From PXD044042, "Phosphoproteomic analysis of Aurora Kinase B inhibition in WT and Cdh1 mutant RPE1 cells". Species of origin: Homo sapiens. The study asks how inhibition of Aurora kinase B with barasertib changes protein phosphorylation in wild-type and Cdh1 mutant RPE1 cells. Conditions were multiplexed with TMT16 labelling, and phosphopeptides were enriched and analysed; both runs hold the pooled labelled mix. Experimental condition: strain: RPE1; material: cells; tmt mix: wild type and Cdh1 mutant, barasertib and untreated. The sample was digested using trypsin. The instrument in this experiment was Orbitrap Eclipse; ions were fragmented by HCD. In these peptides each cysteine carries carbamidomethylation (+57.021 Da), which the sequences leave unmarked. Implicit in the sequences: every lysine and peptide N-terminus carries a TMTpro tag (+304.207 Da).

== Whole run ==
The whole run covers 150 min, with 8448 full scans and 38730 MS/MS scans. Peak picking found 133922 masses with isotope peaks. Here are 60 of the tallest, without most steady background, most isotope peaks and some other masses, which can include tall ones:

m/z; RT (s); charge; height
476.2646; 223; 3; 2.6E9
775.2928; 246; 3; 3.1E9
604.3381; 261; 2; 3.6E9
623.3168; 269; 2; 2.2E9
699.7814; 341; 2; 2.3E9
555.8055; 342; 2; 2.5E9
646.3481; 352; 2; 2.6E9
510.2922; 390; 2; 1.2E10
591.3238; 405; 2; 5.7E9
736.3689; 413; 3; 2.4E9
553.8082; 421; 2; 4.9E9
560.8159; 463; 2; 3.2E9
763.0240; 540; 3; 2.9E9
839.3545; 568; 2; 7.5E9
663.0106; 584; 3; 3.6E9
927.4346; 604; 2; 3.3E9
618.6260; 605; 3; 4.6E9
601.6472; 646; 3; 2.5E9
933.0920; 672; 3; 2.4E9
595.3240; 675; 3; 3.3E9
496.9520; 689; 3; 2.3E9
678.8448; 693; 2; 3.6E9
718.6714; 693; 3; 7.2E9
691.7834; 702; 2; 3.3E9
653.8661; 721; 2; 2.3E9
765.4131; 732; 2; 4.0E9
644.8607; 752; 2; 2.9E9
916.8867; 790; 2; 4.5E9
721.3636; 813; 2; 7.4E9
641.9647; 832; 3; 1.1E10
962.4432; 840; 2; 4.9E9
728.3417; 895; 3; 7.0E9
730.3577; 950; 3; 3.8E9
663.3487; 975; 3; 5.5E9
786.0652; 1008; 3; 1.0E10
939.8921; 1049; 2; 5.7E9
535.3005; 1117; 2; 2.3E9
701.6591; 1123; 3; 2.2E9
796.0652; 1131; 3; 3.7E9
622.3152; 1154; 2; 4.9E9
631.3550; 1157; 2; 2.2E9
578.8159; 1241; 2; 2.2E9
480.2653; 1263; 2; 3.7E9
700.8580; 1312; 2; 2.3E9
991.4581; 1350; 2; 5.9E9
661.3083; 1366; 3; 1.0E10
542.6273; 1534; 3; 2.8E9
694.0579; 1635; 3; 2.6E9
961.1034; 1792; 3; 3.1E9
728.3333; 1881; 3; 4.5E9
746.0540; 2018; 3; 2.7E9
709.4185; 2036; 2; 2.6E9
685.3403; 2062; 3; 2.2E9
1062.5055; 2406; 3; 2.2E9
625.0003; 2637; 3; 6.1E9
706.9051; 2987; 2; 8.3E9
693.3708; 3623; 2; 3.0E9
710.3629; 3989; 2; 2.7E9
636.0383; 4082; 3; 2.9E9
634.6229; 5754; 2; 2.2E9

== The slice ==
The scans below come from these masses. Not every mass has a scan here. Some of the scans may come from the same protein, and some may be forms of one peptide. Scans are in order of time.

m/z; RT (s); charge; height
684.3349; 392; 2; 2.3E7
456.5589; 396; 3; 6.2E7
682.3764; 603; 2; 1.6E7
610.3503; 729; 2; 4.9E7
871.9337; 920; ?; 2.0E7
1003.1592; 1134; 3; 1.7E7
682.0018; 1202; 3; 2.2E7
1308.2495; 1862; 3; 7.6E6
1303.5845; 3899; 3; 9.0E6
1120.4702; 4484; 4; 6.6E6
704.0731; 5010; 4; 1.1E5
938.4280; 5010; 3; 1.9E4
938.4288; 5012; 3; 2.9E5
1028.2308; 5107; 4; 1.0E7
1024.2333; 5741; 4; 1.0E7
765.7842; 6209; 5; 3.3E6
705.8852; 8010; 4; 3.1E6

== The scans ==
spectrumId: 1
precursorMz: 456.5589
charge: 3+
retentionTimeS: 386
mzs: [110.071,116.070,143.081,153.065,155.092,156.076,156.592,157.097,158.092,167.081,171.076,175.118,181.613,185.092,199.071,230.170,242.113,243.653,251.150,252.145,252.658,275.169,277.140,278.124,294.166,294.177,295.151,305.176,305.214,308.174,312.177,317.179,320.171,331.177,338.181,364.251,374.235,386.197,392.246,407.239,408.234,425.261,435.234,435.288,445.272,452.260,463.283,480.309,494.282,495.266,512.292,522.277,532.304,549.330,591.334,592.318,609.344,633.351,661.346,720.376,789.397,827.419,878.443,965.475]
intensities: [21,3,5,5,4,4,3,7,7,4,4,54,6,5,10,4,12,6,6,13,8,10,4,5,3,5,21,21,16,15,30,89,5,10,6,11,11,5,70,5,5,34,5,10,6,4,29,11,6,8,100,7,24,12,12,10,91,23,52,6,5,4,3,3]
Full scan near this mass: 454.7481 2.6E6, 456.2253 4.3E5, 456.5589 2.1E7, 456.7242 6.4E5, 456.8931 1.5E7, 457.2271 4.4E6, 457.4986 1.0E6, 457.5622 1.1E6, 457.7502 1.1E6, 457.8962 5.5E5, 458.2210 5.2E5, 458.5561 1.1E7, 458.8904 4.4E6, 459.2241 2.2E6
Ion assignments: 175.118 [y1 +R] | 312.177 [y2 +H] | 156.592 [y2^2] | 425.261 [y3 +L] | 512.292 [y4 +S] | 609.344 [y5 +P] | 305.176 [y5^2] | 392.246 [b1 +S] | 463.283 [b2 +A] | 158.092 [y1-NH3] | 294.166 [y2-H2O] | 295.151 [y2-NH3] | 408.234 [y3-NH3] | 494.282 [y4-H2O] | 495.266 [y4-NH3] | 591.334 [y5-H2O] | 592.318 [y5-NH3] | 720.376 [y6-H2O] | 878.443 [y8-H3PO4] | 445.272 [b2-H2O] | 532.304 [b3-H3PO4] | 661.346 [b4-H3PO4] | 364.251 [a1] | 435.288 [a2] | 157.097 [internal PS-CO] | 167.081 [internal PS-H2O] | 185.092 [internal PS] | 251.150 [internal LH] | 320.171 [internal SLH-H2O] | 338.181 [internal SLH] | 435.234 [internal PSLH] | 110.071 [Imm-H] | 305.214 [tag ion]
Suggested sequence: SAS[Phospho]EPSLHR
P(correct): 99%
Other candidates: -
Source protein: Serine/threonine-protein kinase A-Raf (ARAF, P10398) (or a close relative)

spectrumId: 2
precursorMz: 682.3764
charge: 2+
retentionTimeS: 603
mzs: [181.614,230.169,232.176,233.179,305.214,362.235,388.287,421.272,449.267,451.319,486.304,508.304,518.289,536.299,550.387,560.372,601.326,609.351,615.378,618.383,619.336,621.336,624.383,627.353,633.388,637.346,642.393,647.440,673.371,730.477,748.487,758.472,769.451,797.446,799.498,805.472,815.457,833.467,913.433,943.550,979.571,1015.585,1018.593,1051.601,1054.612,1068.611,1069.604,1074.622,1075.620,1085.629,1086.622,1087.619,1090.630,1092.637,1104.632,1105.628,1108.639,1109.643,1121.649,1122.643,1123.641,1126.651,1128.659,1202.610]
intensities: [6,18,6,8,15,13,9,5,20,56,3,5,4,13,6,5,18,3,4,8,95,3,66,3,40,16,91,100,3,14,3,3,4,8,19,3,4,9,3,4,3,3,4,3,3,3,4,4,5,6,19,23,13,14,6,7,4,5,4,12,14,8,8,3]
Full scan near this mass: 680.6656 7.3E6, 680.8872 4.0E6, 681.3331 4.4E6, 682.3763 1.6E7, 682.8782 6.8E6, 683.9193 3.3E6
Ion assignments: 451.319 [y1 +K] | 550.387 [y2 +V] | 647.440 [y3 +P] | 362.235 [b1 +G] | 449.267 [b2 +S] | 536.299 [b3 +S] | 913.433 [b6 +T[Phospho]PV] | 730.477 [y4-H3PO4] | 518.289 [b3-H2O] | 619.336 [b4-H3PO4] | 815.457 [b6-H3PO4] | 421.272 [a2] | 508.304 [a3] | 633.388 [p-H3PO4^2] | 673.371 [p-H2O^2] | 305.214 [tag ion]
Suggested sequence: GSST[Phospho]PVK
P(correct): 95%
Other candidates: -
Source protein: Dynactin subunit 6 (DCTN6, O00399)

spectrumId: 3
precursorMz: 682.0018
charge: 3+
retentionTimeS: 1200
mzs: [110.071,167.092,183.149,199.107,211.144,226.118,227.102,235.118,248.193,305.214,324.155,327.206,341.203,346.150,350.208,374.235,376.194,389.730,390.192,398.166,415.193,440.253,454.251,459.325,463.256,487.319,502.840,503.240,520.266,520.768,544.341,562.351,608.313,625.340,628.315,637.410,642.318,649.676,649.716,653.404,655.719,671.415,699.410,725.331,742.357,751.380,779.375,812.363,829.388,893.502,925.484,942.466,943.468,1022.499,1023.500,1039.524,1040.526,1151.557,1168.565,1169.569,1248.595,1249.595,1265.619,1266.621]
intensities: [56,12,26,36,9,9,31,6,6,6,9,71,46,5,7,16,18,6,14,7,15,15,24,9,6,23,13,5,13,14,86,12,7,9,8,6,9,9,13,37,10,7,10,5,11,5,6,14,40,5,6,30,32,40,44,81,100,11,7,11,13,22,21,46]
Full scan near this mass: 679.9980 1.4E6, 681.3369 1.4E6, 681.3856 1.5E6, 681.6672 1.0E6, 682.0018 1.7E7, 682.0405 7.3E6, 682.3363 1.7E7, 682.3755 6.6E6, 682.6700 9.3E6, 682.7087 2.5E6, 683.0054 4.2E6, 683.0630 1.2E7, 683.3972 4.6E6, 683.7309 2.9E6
Ion assignments: 415.193 [y4] | 628.315 [y6 +GR] | 742.357 [y7 +N] | 829.388 [y8 +S] | 942.466 [y9 +L] | 1039.524 [y10 +P] | 520.266 [y10^2] | 1168.565 [y11 +E] | 1265.619 [y12 +P] | 642.318 [b3 +S[Phospho]LG] | 779.375 [b4 +H] | 390.192 [b4^2] | 503.240 [b6^2 +PE] | 398.166 [y4-NH3] | 725.331 [y7-NH3] | 812.363 [y8-NH3] | 1022.499 [y10-NH3] | 1248.595 [y12-NH3] | 487.319 [b2-H3PO4] | 544.341 [b3-H3PO4] | 341.203 [b4-H3PO4^2] | 389.730 [b5-H3PO4^2] | 454.251 [b6-H3PO4^2] | 751.380 [a4] | 183.149 [internal PL-CO] | 199.107 [internal PE-CO] | 211.144 [internal PL] | 226.118 [internal PQ] | 227.102 [internal PE] | 235.118 [internal HP] | 324.155 [internal PEP] | 625.340 [internal PLSNGR] | 110.071 [Imm-H] | 305.214 [tag ion] | 520.768 [y10^2 M+1] | 943.468 [y9 M+1] | 1023.500 [y10-NH3 M+1] | 1040.526 [y10 M+1]
Suggested sequence: S[Phospho]LGHPEPLSNGRPQGN
P(correct): 99%
Other candidates: -
Source protein: Presenilin-1 (PSEN1, P49768)

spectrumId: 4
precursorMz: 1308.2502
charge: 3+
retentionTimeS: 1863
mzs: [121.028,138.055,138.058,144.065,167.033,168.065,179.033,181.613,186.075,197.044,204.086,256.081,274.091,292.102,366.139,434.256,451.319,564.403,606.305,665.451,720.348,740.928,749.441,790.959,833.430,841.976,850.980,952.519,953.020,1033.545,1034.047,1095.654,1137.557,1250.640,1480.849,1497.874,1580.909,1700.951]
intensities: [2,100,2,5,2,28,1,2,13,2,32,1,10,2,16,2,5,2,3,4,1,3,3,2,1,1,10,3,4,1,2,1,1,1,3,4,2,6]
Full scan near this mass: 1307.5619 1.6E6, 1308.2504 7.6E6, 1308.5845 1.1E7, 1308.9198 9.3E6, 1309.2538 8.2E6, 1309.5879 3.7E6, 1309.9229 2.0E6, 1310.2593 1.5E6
Ion assignments: 451.319 [y1 +K] | 564.403 [y2 +L] | 665.451 [y3 +T] | 434.256 [b1 +E] | 606.305 [b3 +GD] | 720.348 [b4 +N] | 833.430 [b5 +I] | 138.055 [HexNAc fragment] | 144.065 [HexNAc fragment] | 168.065 [HexNAc-2H2O] | 186.075 [HexNAc-H2O] | 204.086 [HexNAc] | 274.091 [NeuAc-H2O] | 292.102 [NeuAc] | 366.139 [HexHexNAc] | 749.441 [Y0^2] | 850.980 [Y1^2] | 952.519 [Y2^2] | 1033.545 [Y3^2] | 1497.874 [Y0] | 1700.951 [Y1] | 953.020 [Y2^2 M+1] | 1034.047 [Y3^2 M+1]
Suggested sequence: EGDNITLK plus an N-glycan near 2425 Da; its composition is open
P(correct): 90%
Other candidates: -
Source protein: CD166 antigen (ALCAM, Q13740)

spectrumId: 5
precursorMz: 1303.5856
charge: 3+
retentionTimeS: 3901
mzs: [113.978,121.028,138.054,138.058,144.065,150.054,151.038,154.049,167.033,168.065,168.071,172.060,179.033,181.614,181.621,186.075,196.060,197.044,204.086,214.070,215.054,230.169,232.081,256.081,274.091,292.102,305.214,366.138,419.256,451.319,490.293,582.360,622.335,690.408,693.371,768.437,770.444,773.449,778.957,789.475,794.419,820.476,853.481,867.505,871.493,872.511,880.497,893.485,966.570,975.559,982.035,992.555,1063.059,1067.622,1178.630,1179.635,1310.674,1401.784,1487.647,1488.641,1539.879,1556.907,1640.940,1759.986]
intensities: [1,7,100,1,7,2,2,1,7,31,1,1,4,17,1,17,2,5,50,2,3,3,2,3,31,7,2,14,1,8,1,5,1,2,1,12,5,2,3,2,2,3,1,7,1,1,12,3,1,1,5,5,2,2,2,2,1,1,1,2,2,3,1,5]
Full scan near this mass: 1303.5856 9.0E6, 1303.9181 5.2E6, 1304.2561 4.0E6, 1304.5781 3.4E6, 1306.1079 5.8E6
Ion assignments: 451.319 [y1 +K] | 582.360 [y2 +M] | 768.437 [y3 +W] | 867.505 [y4 +V] | 966.570 [y5 +V] | 1067.622 [y6 +T] | 419.256 [b1 +N] | 490.293 [b2 +A] | 690.408 [b4 +TV] | 789.475 [b5 +V] | 975.559 [b6 +W] | 138.054 [HexNAc fragment] | 144.065 [HexNAc fragment] | 168.065 [HexNAc-2H2O] | 186.075 [HexNAc-H2O] | 204.086 [HexNAc] | 274.091 [NeuAc-H2O] | 292.102 [NeuAc] | 366.138 [HexHexNAc] | 778.957 [Y0^2] | 880.497 [Y1^2] | 982.035 [Y2^2] | 1063.059 [Y3^2] | 1556.907 [Y0] | 1759.986 [Y1] | 305.214 [tag ion]
Suggested sequence: NATVVWMK carrying about 2352 Da of N-glycan of unsettled composition
P(correct): 90%
Other candidates: -
Source protein: CD166 antigen (ALCAM, Q13740)

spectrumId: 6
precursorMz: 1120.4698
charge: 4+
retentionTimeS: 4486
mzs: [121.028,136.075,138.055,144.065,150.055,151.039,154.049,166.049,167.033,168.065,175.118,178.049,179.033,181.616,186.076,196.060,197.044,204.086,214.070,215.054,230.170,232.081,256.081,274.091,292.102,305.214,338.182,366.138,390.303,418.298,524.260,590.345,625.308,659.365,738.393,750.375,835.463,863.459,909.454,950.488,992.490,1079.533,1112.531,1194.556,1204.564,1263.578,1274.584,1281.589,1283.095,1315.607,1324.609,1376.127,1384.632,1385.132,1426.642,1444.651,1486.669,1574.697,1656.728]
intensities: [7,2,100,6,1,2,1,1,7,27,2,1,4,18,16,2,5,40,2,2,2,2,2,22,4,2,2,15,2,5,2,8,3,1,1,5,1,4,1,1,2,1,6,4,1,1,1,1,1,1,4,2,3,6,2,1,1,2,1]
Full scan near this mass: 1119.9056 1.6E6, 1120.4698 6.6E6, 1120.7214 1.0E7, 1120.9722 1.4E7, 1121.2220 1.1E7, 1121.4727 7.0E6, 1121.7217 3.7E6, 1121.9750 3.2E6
Ion assignments: 175.118 [y1 +R] | 338.182 [y2 +Y] | 524.260 [y3 +W] | 625.308 [y4 +T] | 738.393 [y5 +I] | 909.454 [y7 +GN] | 418.298 [b1 +L] | 590.345 [b3 +GD] | 750.375 [b4 +C] | 863.459 [b5 +I] | 950.488 [b6 +S] | 1079.533 [b7 +E] | 1194.556 [b8 +D] | 1281.589 [b9 +S] | 1444.651 [b10 +Y] | 1656.728 [b12 +PD] | 1263.578 [b9-H2O] | 1426.642 [b10-H2O] | 390.303 [a1] | 835.463 [a5] | 138.055 [HexNAc fragment] | 144.065 [HexNAc fragment] | 168.065 [HexNAc-2H2O] | 186.076 [HexNAc-H2O] | 204.086 [HexNAc] | 274.091 [NeuAc-H2O] | 292.102 [NeuAc] | 366.138 [HexHexNAc] | 1283.095 [Y0^2] | 1384.632 [Y1^2] | 136.075 [Imm-Y] | 305.214 [tag ion] | 1385.132 [Y1^2 M+1]
Suggested sequence: LGDCISEDSYPDGN[Glycan:HexNAc4Hex5NeuAc1]ITWYR
P(correct): 90%
Other candidates: -
Source protein: CD166 antigen (ALCAM, Q13740)

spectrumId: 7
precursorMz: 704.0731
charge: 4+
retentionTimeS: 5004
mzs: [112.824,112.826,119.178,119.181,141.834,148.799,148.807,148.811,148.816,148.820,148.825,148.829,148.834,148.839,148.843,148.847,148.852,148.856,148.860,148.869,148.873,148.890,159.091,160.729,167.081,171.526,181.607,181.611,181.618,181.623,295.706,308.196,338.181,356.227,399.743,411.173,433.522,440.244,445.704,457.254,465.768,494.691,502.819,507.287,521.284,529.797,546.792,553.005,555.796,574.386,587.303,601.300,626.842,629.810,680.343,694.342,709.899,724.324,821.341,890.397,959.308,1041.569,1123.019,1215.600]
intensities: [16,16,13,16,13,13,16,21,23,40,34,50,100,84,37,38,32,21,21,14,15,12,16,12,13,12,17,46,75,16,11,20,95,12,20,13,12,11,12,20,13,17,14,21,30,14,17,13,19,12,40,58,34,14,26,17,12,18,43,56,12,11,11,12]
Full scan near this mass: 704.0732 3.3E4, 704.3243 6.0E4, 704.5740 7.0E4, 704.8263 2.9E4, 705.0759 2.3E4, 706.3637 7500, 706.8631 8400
Ion assignments: 338.181 [y2 +YR] | 724.324 [y6] | 494.691 [y8^2 +PS[Phospho]] | 574.386 [b3 +VLG] | 356.227 [b4^2 +H] | 399.743 [b5^2 +S] | 457.254 [b6^2 +D] | 1041.569 [b7 +Q] | 521.284 [b7^2] | 601.300 [b8^2 +C] | 694.342 [b9^2 +W] | 890.397 [y8-H3PO4] | 445.704 [y8-H3PO4^2] | 308.196 [internal PPL] | 159.091 [Imm-W]
Suggested sequence: VLGHSDQCWMPPLPS[Phospho]PSSDYR
P(correct): 98%
Other candidates: -
Source protein: Protocadherin-18 (PCDH18, Q9HCL0)

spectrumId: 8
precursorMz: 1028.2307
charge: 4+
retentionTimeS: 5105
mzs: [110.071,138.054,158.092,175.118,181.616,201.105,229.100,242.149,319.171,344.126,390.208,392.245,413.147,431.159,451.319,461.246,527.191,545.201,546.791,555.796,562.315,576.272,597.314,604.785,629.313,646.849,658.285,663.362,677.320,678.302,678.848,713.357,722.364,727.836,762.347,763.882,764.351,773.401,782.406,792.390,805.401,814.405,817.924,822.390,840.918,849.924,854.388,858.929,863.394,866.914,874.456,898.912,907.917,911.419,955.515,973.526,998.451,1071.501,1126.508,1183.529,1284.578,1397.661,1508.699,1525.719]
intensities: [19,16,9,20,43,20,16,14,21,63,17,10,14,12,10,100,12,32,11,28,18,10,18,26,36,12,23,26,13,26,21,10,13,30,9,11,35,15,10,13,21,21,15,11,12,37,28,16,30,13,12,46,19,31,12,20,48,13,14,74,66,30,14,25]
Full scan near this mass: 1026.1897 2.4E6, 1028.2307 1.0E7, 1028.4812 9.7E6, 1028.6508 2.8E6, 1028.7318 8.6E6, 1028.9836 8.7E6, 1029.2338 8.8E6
Ion assignments: 175.118 [y1 +R] | 319.171 [y3 +GS] | 390.208 [y4 +A] | 461.246 [y5 +A] | 576.272 [y6 +D] | 677.320 [y7 +T] | 764.351 [y8 +S] | 911.419 [y9 +F] | 998.451 [y10 +S] | 1126.508 [y11 +Q] | 1183.529 [y12 +G] | 1284.578 [y13 +T] | 1397.661 [y14 +L] | 1525.719 [y15 +Q] | 392.245 [b1 +S] | 1071.501 [b7] | 604.785 [b8^2 +H] | 678.302 [b9^2 +M[Oxidation]] | 727.836 [b10^2 +V] | 907.917 [b14^2] | 158.092 [y1-NH3] | 1508.699 [y15-NH3] | 562.315 [b3-H3PO4] | 663.362 [b4-H3PO4] | 874.456 [b6-H3PO4] | 973.526 [b7-H3PO4] | 555.796 [b8-H3PO4^2] | 629.313 [b9-H3PO4^2] | 678.848 [b10-H3PO4^2] | 722.364 [b11-H3PO4^2] | 762.347 [b11-H2O^2] | 863.394 [b13-H2O^2] | 858.929 [b14-H3PO4^2] | 898.912 [b14-H2O^2] | 201.105 [internal PM-CO] | 229.100 [internal PM] | 242.149 [internal IQ] | 344.126 [internal PMD] | 431.159 [internal PMDS] | 545.201 [internal PMDSN] | 658.285 [internal PMDSNL] | 110.071 [Imm-H]
Suggested sequence: STS[Phospho]TPNVHM[Oxidation]VSTTAPMDSNLIQLTGQSFSTDAAGSR
P(correct): 45%
Other candidates: STST[Phospho]PNVHM[Oxidation]VSTTAPMDSNLIQLTGQSFSTDAAGSR (30%); ST[Phospho]STPNVHM[Oxidation]VSTTAPMDSNLIQLTGQSFSTDAAGSR (20%)
Source protein: Serine/threonine-protein kinase A-Raf (ARAF, P10398)

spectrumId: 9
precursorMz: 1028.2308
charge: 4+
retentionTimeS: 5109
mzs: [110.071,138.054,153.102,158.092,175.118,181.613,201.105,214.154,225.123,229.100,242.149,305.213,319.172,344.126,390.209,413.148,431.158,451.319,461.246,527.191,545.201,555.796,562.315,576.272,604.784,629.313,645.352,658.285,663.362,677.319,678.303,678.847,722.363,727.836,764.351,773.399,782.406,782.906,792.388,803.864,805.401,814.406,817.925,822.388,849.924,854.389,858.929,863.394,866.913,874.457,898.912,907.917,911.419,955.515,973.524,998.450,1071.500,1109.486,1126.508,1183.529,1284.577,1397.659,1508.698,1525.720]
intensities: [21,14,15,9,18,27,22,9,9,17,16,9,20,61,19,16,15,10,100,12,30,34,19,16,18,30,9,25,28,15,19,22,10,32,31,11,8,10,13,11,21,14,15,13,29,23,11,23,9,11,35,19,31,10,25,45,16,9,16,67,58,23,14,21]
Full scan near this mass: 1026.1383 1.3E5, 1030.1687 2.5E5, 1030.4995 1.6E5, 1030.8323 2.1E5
Ion assignments: 175.118 [y1 +R] | 319.172 [y3 +GS] | 390.209 [y4 +A] | 461.246 [y5 +A] | 576.272 [y6 +D] | 677.319 [y7 +T] | 764.351 [y8 +S] | 911.419 [y9 +F] | 998.450 [y10 +S] | 1126.508 [y11 +Q] | 1183.529 [y12 +G] | 1284.577 [y13 +T] | 1397.659 [y14 +L] | 1525.720 [y15 +Q] | 1071.500 [b7] | 604.784 [b8^2 +H] | 678.303 [b9^2 +M[Oxidation]] | 727.836 [b10^2 +V] | 907.917 [b14^2] | 158.092 [y1-NH3] | 1109.486 [y11-NH3] | 1508.698 [y15-NH3] | 562.315 [b3-H3PO4] | 663.362 [b4-H3PO4] | 874.457 [b6-H3PO4] | 973.524 [b7-H3PO4] | 555.796 [b8-H3PO4^2] | 629.313 [b9-H3PO4^2] | 678.847 [b10-H3PO4^2] | 722.363 [b11-H3PO4^2] | 863.394 [b13-H2O^2] | 858.929 [b14-H3PO4^2] | 898.912 [b14-H2O^2] | 201.105 [internal PM-CO] | 214.154 [internal IQ-CO] | 229.100 [internal PM] | 242.149 [internal IQ] | 344.126 [internal PMD] | 431.158 [internal PMDS] | 545.201 [internal PMDSN] | 658.285 [internal PMDSNL] | 110.071 [Imm-H] | 305.213 [tag ion]
Suggested sequence: S[Phospho]TSTPNVHM[Oxidation]VSTTAPMDSNLIQLTGQSFSTDAAGSR
P(correct): 30%
Other candidates: STST[Phospho]PNVHM[Oxidation]VSTTAPMDSNLIQLTGQSFSTDAAGSR (25%); STS[Phospho]TPNVHM[Oxidation]VSTTAPMDSNLIQLTGQSFSTDAAGSR (25%); ST[Phospho]STPNVHM[Oxidation]VSTTAPMDSNLIQLTGQSFSTDAAGSR (15%)
Source protein: Serine/threonine-protein kinase A-Raf (ARAF, P10398)

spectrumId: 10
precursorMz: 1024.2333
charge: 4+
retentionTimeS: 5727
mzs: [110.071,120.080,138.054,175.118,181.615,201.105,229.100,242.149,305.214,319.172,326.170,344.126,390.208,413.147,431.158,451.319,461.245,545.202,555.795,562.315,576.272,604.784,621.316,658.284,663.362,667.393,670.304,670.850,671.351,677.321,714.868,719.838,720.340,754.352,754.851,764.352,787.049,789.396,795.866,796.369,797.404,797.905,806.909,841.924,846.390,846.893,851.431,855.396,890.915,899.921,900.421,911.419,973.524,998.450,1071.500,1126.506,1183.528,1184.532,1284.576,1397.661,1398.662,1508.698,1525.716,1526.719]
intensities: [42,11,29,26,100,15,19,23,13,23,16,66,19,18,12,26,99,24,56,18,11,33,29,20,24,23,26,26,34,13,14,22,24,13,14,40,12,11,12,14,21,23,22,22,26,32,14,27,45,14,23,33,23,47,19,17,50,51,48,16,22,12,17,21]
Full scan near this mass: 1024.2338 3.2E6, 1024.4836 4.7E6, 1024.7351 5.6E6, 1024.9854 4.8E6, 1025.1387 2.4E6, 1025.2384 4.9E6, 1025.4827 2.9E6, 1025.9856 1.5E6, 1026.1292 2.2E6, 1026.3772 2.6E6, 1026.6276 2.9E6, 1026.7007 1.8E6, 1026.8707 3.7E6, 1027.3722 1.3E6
Ion assignments: 175.118 [y1 +R] | 319.172 [y3 +GS] | 390.208 [y4 +A] | 461.245 [y5 +A] | 576.272 [y6 +D] | 677.321 [y7 +T] | 764.352 [y8 +S] | 911.419 [y9 +F] | 998.450 [y10 +S] | 1126.506 [y11 +Q] | 1183.528 [y12 +G] | 1284.576 [y13 +T] | 1397.661 [y14 +L] | 1071.500 [b7] | 604.784 [b8^2 +H] | 670.304 [b9^2 +M] | 719.838 [b10^2 +V] | 899.921 [b14^2] | 562.315 [b3-H3PO4] | 663.362 [b4-H3PO4] | 973.524 [b7-H3PO4] | 555.795 [b8-H3PO4^2] | 621.316 [b9-H3PO4^2] | 670.850 [b10-H3PO4^2] | 754.352 [b11-H2O^2] | 855.396 [b13-H2O^2] | 890.915 [b14-H2O^2] | 201.105 [internal PM-CO] | 229.100 [internal PM] | 242.149 [internal IQ] | 344.126 [internal PMD] | 431.158 [internal PMDS] | 545.202 [internal PMDSN] | 658.284 [internal PMDSNL] | 110.071 [Imm-H] | 120.080 [Imm-F] | 305.214 [tag ion] | 671.351 [b10-H3PO4^2 M+1] | 720.340 [b10^2 M+1] | 754.851 [b11-H2O^2 M+1] | 900.421 [b14^2 M+1] | 1184.532 [y12 M+1] | 1398.662 [y14 M+1]
Suggested sequence: S[Phospho]TSTPNVHMVSTTAPMDSNLIQLTGQSFSTDAAGSR
P(correct): 35%
Other candidates: STS[Phospho]TPNVHMVSTTAPMDSNLIQLTGQSFSTDAAGSR (25%); STST[Phospho]PNVHMVSTTAPMDSNLIQLTGQSFSTDAAGSR (20%); ST[Phospho]STPNVHMVSTTAPMDSNLIQLTGQSFSTDAAGSR (15%)
Source protein: Serine/threonine-protein kinase A-Raf (ARAF, P10398)

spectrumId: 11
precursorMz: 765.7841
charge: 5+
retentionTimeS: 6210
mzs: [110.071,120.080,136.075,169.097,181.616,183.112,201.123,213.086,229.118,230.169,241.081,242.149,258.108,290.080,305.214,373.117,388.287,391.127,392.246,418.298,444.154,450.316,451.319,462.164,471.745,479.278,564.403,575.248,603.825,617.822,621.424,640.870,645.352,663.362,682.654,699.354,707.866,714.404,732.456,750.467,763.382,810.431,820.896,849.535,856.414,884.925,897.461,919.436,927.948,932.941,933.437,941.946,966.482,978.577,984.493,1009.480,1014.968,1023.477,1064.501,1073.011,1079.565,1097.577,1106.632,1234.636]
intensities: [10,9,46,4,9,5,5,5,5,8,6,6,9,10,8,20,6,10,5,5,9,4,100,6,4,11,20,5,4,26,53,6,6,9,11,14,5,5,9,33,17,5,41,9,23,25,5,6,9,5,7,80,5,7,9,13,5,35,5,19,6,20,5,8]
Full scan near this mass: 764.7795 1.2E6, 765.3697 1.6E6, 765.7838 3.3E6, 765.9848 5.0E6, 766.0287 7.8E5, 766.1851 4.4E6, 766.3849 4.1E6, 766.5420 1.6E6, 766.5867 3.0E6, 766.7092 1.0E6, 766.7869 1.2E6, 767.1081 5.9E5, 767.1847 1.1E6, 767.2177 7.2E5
Ion assignments: 451.319 [y1 +K] | 564.403 [y2 +L] | 621.424 [y3 +G] | 750.467 [y4 +E] | 849.535 [y5 +V] | 978.577 [y6 +E] | 1106.632 [y7 +Q] | 392.246 [b1 +S] | 479.278 [b2 +S] | 663.362 [b4 +PS] | 810.431 [b5 +F] | 897.461 [b6 +S] | 984.493 [b7 +S] | 1097.577 [b8 +L] | 1234.636 [b9 +H] | 617.822 [b9^2] | 699.354 [b10^2 +Y] | 763.382 [b11^2 +Q] | 820.896 [b12^2 +D] | 856.414 [b13^2 +A] | 884.925 [b14^2 +G] | 941.946 [b15^2 +N] | 1023.477 [b16^2 +Y] | 1073.011 [b17^2 +V] | 732.456 [y4-H2O] | 645.352 [b4-H2O] | 966.482 [b7-H2O] | 1079.565 [b8-H2O] | 932.941 [b15-H2O^2] | 933.437 [b15-NH3^2] | 1014.968 [b16-NH3^2] | 1064.501 [b17-NH3^2] | 183.112 [internal SL-H2O] | 201.123 [internal SL] | 229.118 [internal EV] | 242.149 [internal LQ] | 258.108 [internal QE] | 290.080 [internal CE] | 373.117 [internal CET-H2O] | 391.127 [internal CET] | 462.164 [internal CETA] | 110.071 [Imm-H] | 120.080 [Imm-F] | 136.075 [Imm-Y] | 305.214 [tag ion]
Suggested sequence: SSPSFSSLHYQDAGNYVCETALQEVEGLK
P(correct): 99%
Other candidates: -
Source protein: CD166 antigen (ALCAM, Q13740)

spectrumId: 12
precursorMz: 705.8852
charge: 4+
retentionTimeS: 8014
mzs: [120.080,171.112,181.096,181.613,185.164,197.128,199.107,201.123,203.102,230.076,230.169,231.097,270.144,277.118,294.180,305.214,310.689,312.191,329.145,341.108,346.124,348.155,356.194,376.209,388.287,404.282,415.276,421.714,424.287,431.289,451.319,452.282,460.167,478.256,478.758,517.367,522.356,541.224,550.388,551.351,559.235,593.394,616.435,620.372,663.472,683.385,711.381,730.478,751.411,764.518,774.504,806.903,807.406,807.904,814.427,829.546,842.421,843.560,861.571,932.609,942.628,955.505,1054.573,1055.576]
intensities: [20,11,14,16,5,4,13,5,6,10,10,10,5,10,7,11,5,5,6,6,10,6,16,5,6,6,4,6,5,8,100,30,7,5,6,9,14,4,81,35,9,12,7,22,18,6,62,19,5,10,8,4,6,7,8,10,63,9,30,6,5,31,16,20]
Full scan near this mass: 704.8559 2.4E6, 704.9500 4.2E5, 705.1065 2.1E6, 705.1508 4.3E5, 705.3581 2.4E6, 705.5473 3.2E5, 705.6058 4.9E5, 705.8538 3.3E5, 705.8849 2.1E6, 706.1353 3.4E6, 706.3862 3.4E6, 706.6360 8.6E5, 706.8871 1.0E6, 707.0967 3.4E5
Ion assignments: 451.319 [y1 +K] | 550.388 [y2 +V] | 663.472 [y3 +I] | 764.518 [y4 +T] | 861.571 [y5 +P] | 431.289 [y5^2] | 932.609 [y6 +A] | 1055.576 [y16^2] | 452.282 [b1 +F] | 551.351 [b2 +V] | 711.381 [b3 +C] | 842.421 [b4 +M] | 955.505 [b5 +L] | 1054.573 [b6 +V] | 843.560 [y5-H2O] | 424.287 [a1] | 683.385 [a3] | 814.427 [a4] | 171.112 [internal PT-CO] | 181.096 [internal PT-H2O] | 199.107 [internal PT] | 201.123 [internal VT] | 203.102 [internal TE-CO] | 230.076 [internal DN] | 231.097 [internal TE] | 270.144 [internal APT] | 277.118 [internal FE] | 294.180 [internal PTI-H2O] | 312.191 [internal PTI] | 329.145 [internal DNV] | 346.124 [internal TED] | 348.155 [internal FEA] | 460.167 [internal TEDN] | 120.080 [Imm-F] | 305.214 [tag ion]
Suggested sequence: FVCMLVTEDNVFEAPTIVK
P(correct): 99%
Other candidates: -
Source protein: CD166 antigen (ALCAM, Q13740)
Likely also present: VLVNVLTSDQTEDVLEAVAAK, charge 4, m/z 706.41; its peaks: 517.367 [b2] | 522.356 [y2] | 593.394 [y3] | 616.435 [b3] | 730.478 [b4] | 829.546 [b5] | 942.628 [b6]

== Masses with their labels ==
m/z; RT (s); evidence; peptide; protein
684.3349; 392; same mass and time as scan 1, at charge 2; SAS[Phospho]EPSLHR; ARAF (or a close relative)
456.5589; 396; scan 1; SAS[Phospho]EPSLHR; ARAF (or a close relative)
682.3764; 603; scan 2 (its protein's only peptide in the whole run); GSST[Phospho]PVK; DCTN6 (rests on one peptide)
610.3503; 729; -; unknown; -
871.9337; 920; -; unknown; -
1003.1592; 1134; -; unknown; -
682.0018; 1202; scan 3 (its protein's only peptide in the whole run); S[Phospho]LGHPEPLSNGRPQGN; PSEN1 (rests on one peptide)
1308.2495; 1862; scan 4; EGDNITLK carrying about 2425 Da of N-glycan of unsettled composition; ALCAM
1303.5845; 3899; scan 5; NATVVWMK, glycosylated (about 2352 Da of glycan, composition uncertain); ALCAM
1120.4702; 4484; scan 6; LGDCISEDSYPDGN[Glycan:HexNAc4Hex5NeuAc1]ITWYR; ALCAM
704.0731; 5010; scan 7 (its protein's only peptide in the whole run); VLGHSDQCWMPPLPS[Phospho]PSSDYR; PCDH18 (rests on one peptide)
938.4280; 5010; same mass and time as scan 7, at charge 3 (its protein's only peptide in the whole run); VLGHSDQCWMPPLPS[Phospho]PSSDYR; PCDH18 (rests on one peptide)
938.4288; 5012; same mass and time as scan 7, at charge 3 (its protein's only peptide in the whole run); VLGHSDQCWMPPLPS[Phospho]PSSDYR; PCDH18 (rests on one peptide)
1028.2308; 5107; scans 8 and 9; STS[Phospho]TPNVHM[Oxidation]VSTTAPMDSNLIQLTGQSFSTDAAGSR (site uncertain); ARAF
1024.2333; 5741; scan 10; S[Phospho]TSTPNVHMVSTTAPMDSNLIQLTGQSFSTDAAGSR (site uncertain); ARAF
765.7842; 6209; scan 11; SSPSFSSLHYQDAGNYVCETALQEVEGLK; ALCAM
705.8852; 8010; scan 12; FVCMLVTEDNVFEAPTIVK; ALCAM

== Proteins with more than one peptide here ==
- Scans 1, 8, 9 and 10: 2 peptides of Serine/threonine-protein kinase A-Raf (ARAF, P10398). These scans cover residues 212-247 and 580-588 of its 606 residues. 1 of the peptides could also come from a close relative.
- Scans 4, 5, 6, 11 and 12: 5 peptides of CD166 antigen (ALCAM, Q13740). These scans cover residues 111-129, 154-172, 262-269, 361-368 and 375-403 of its 583 residues.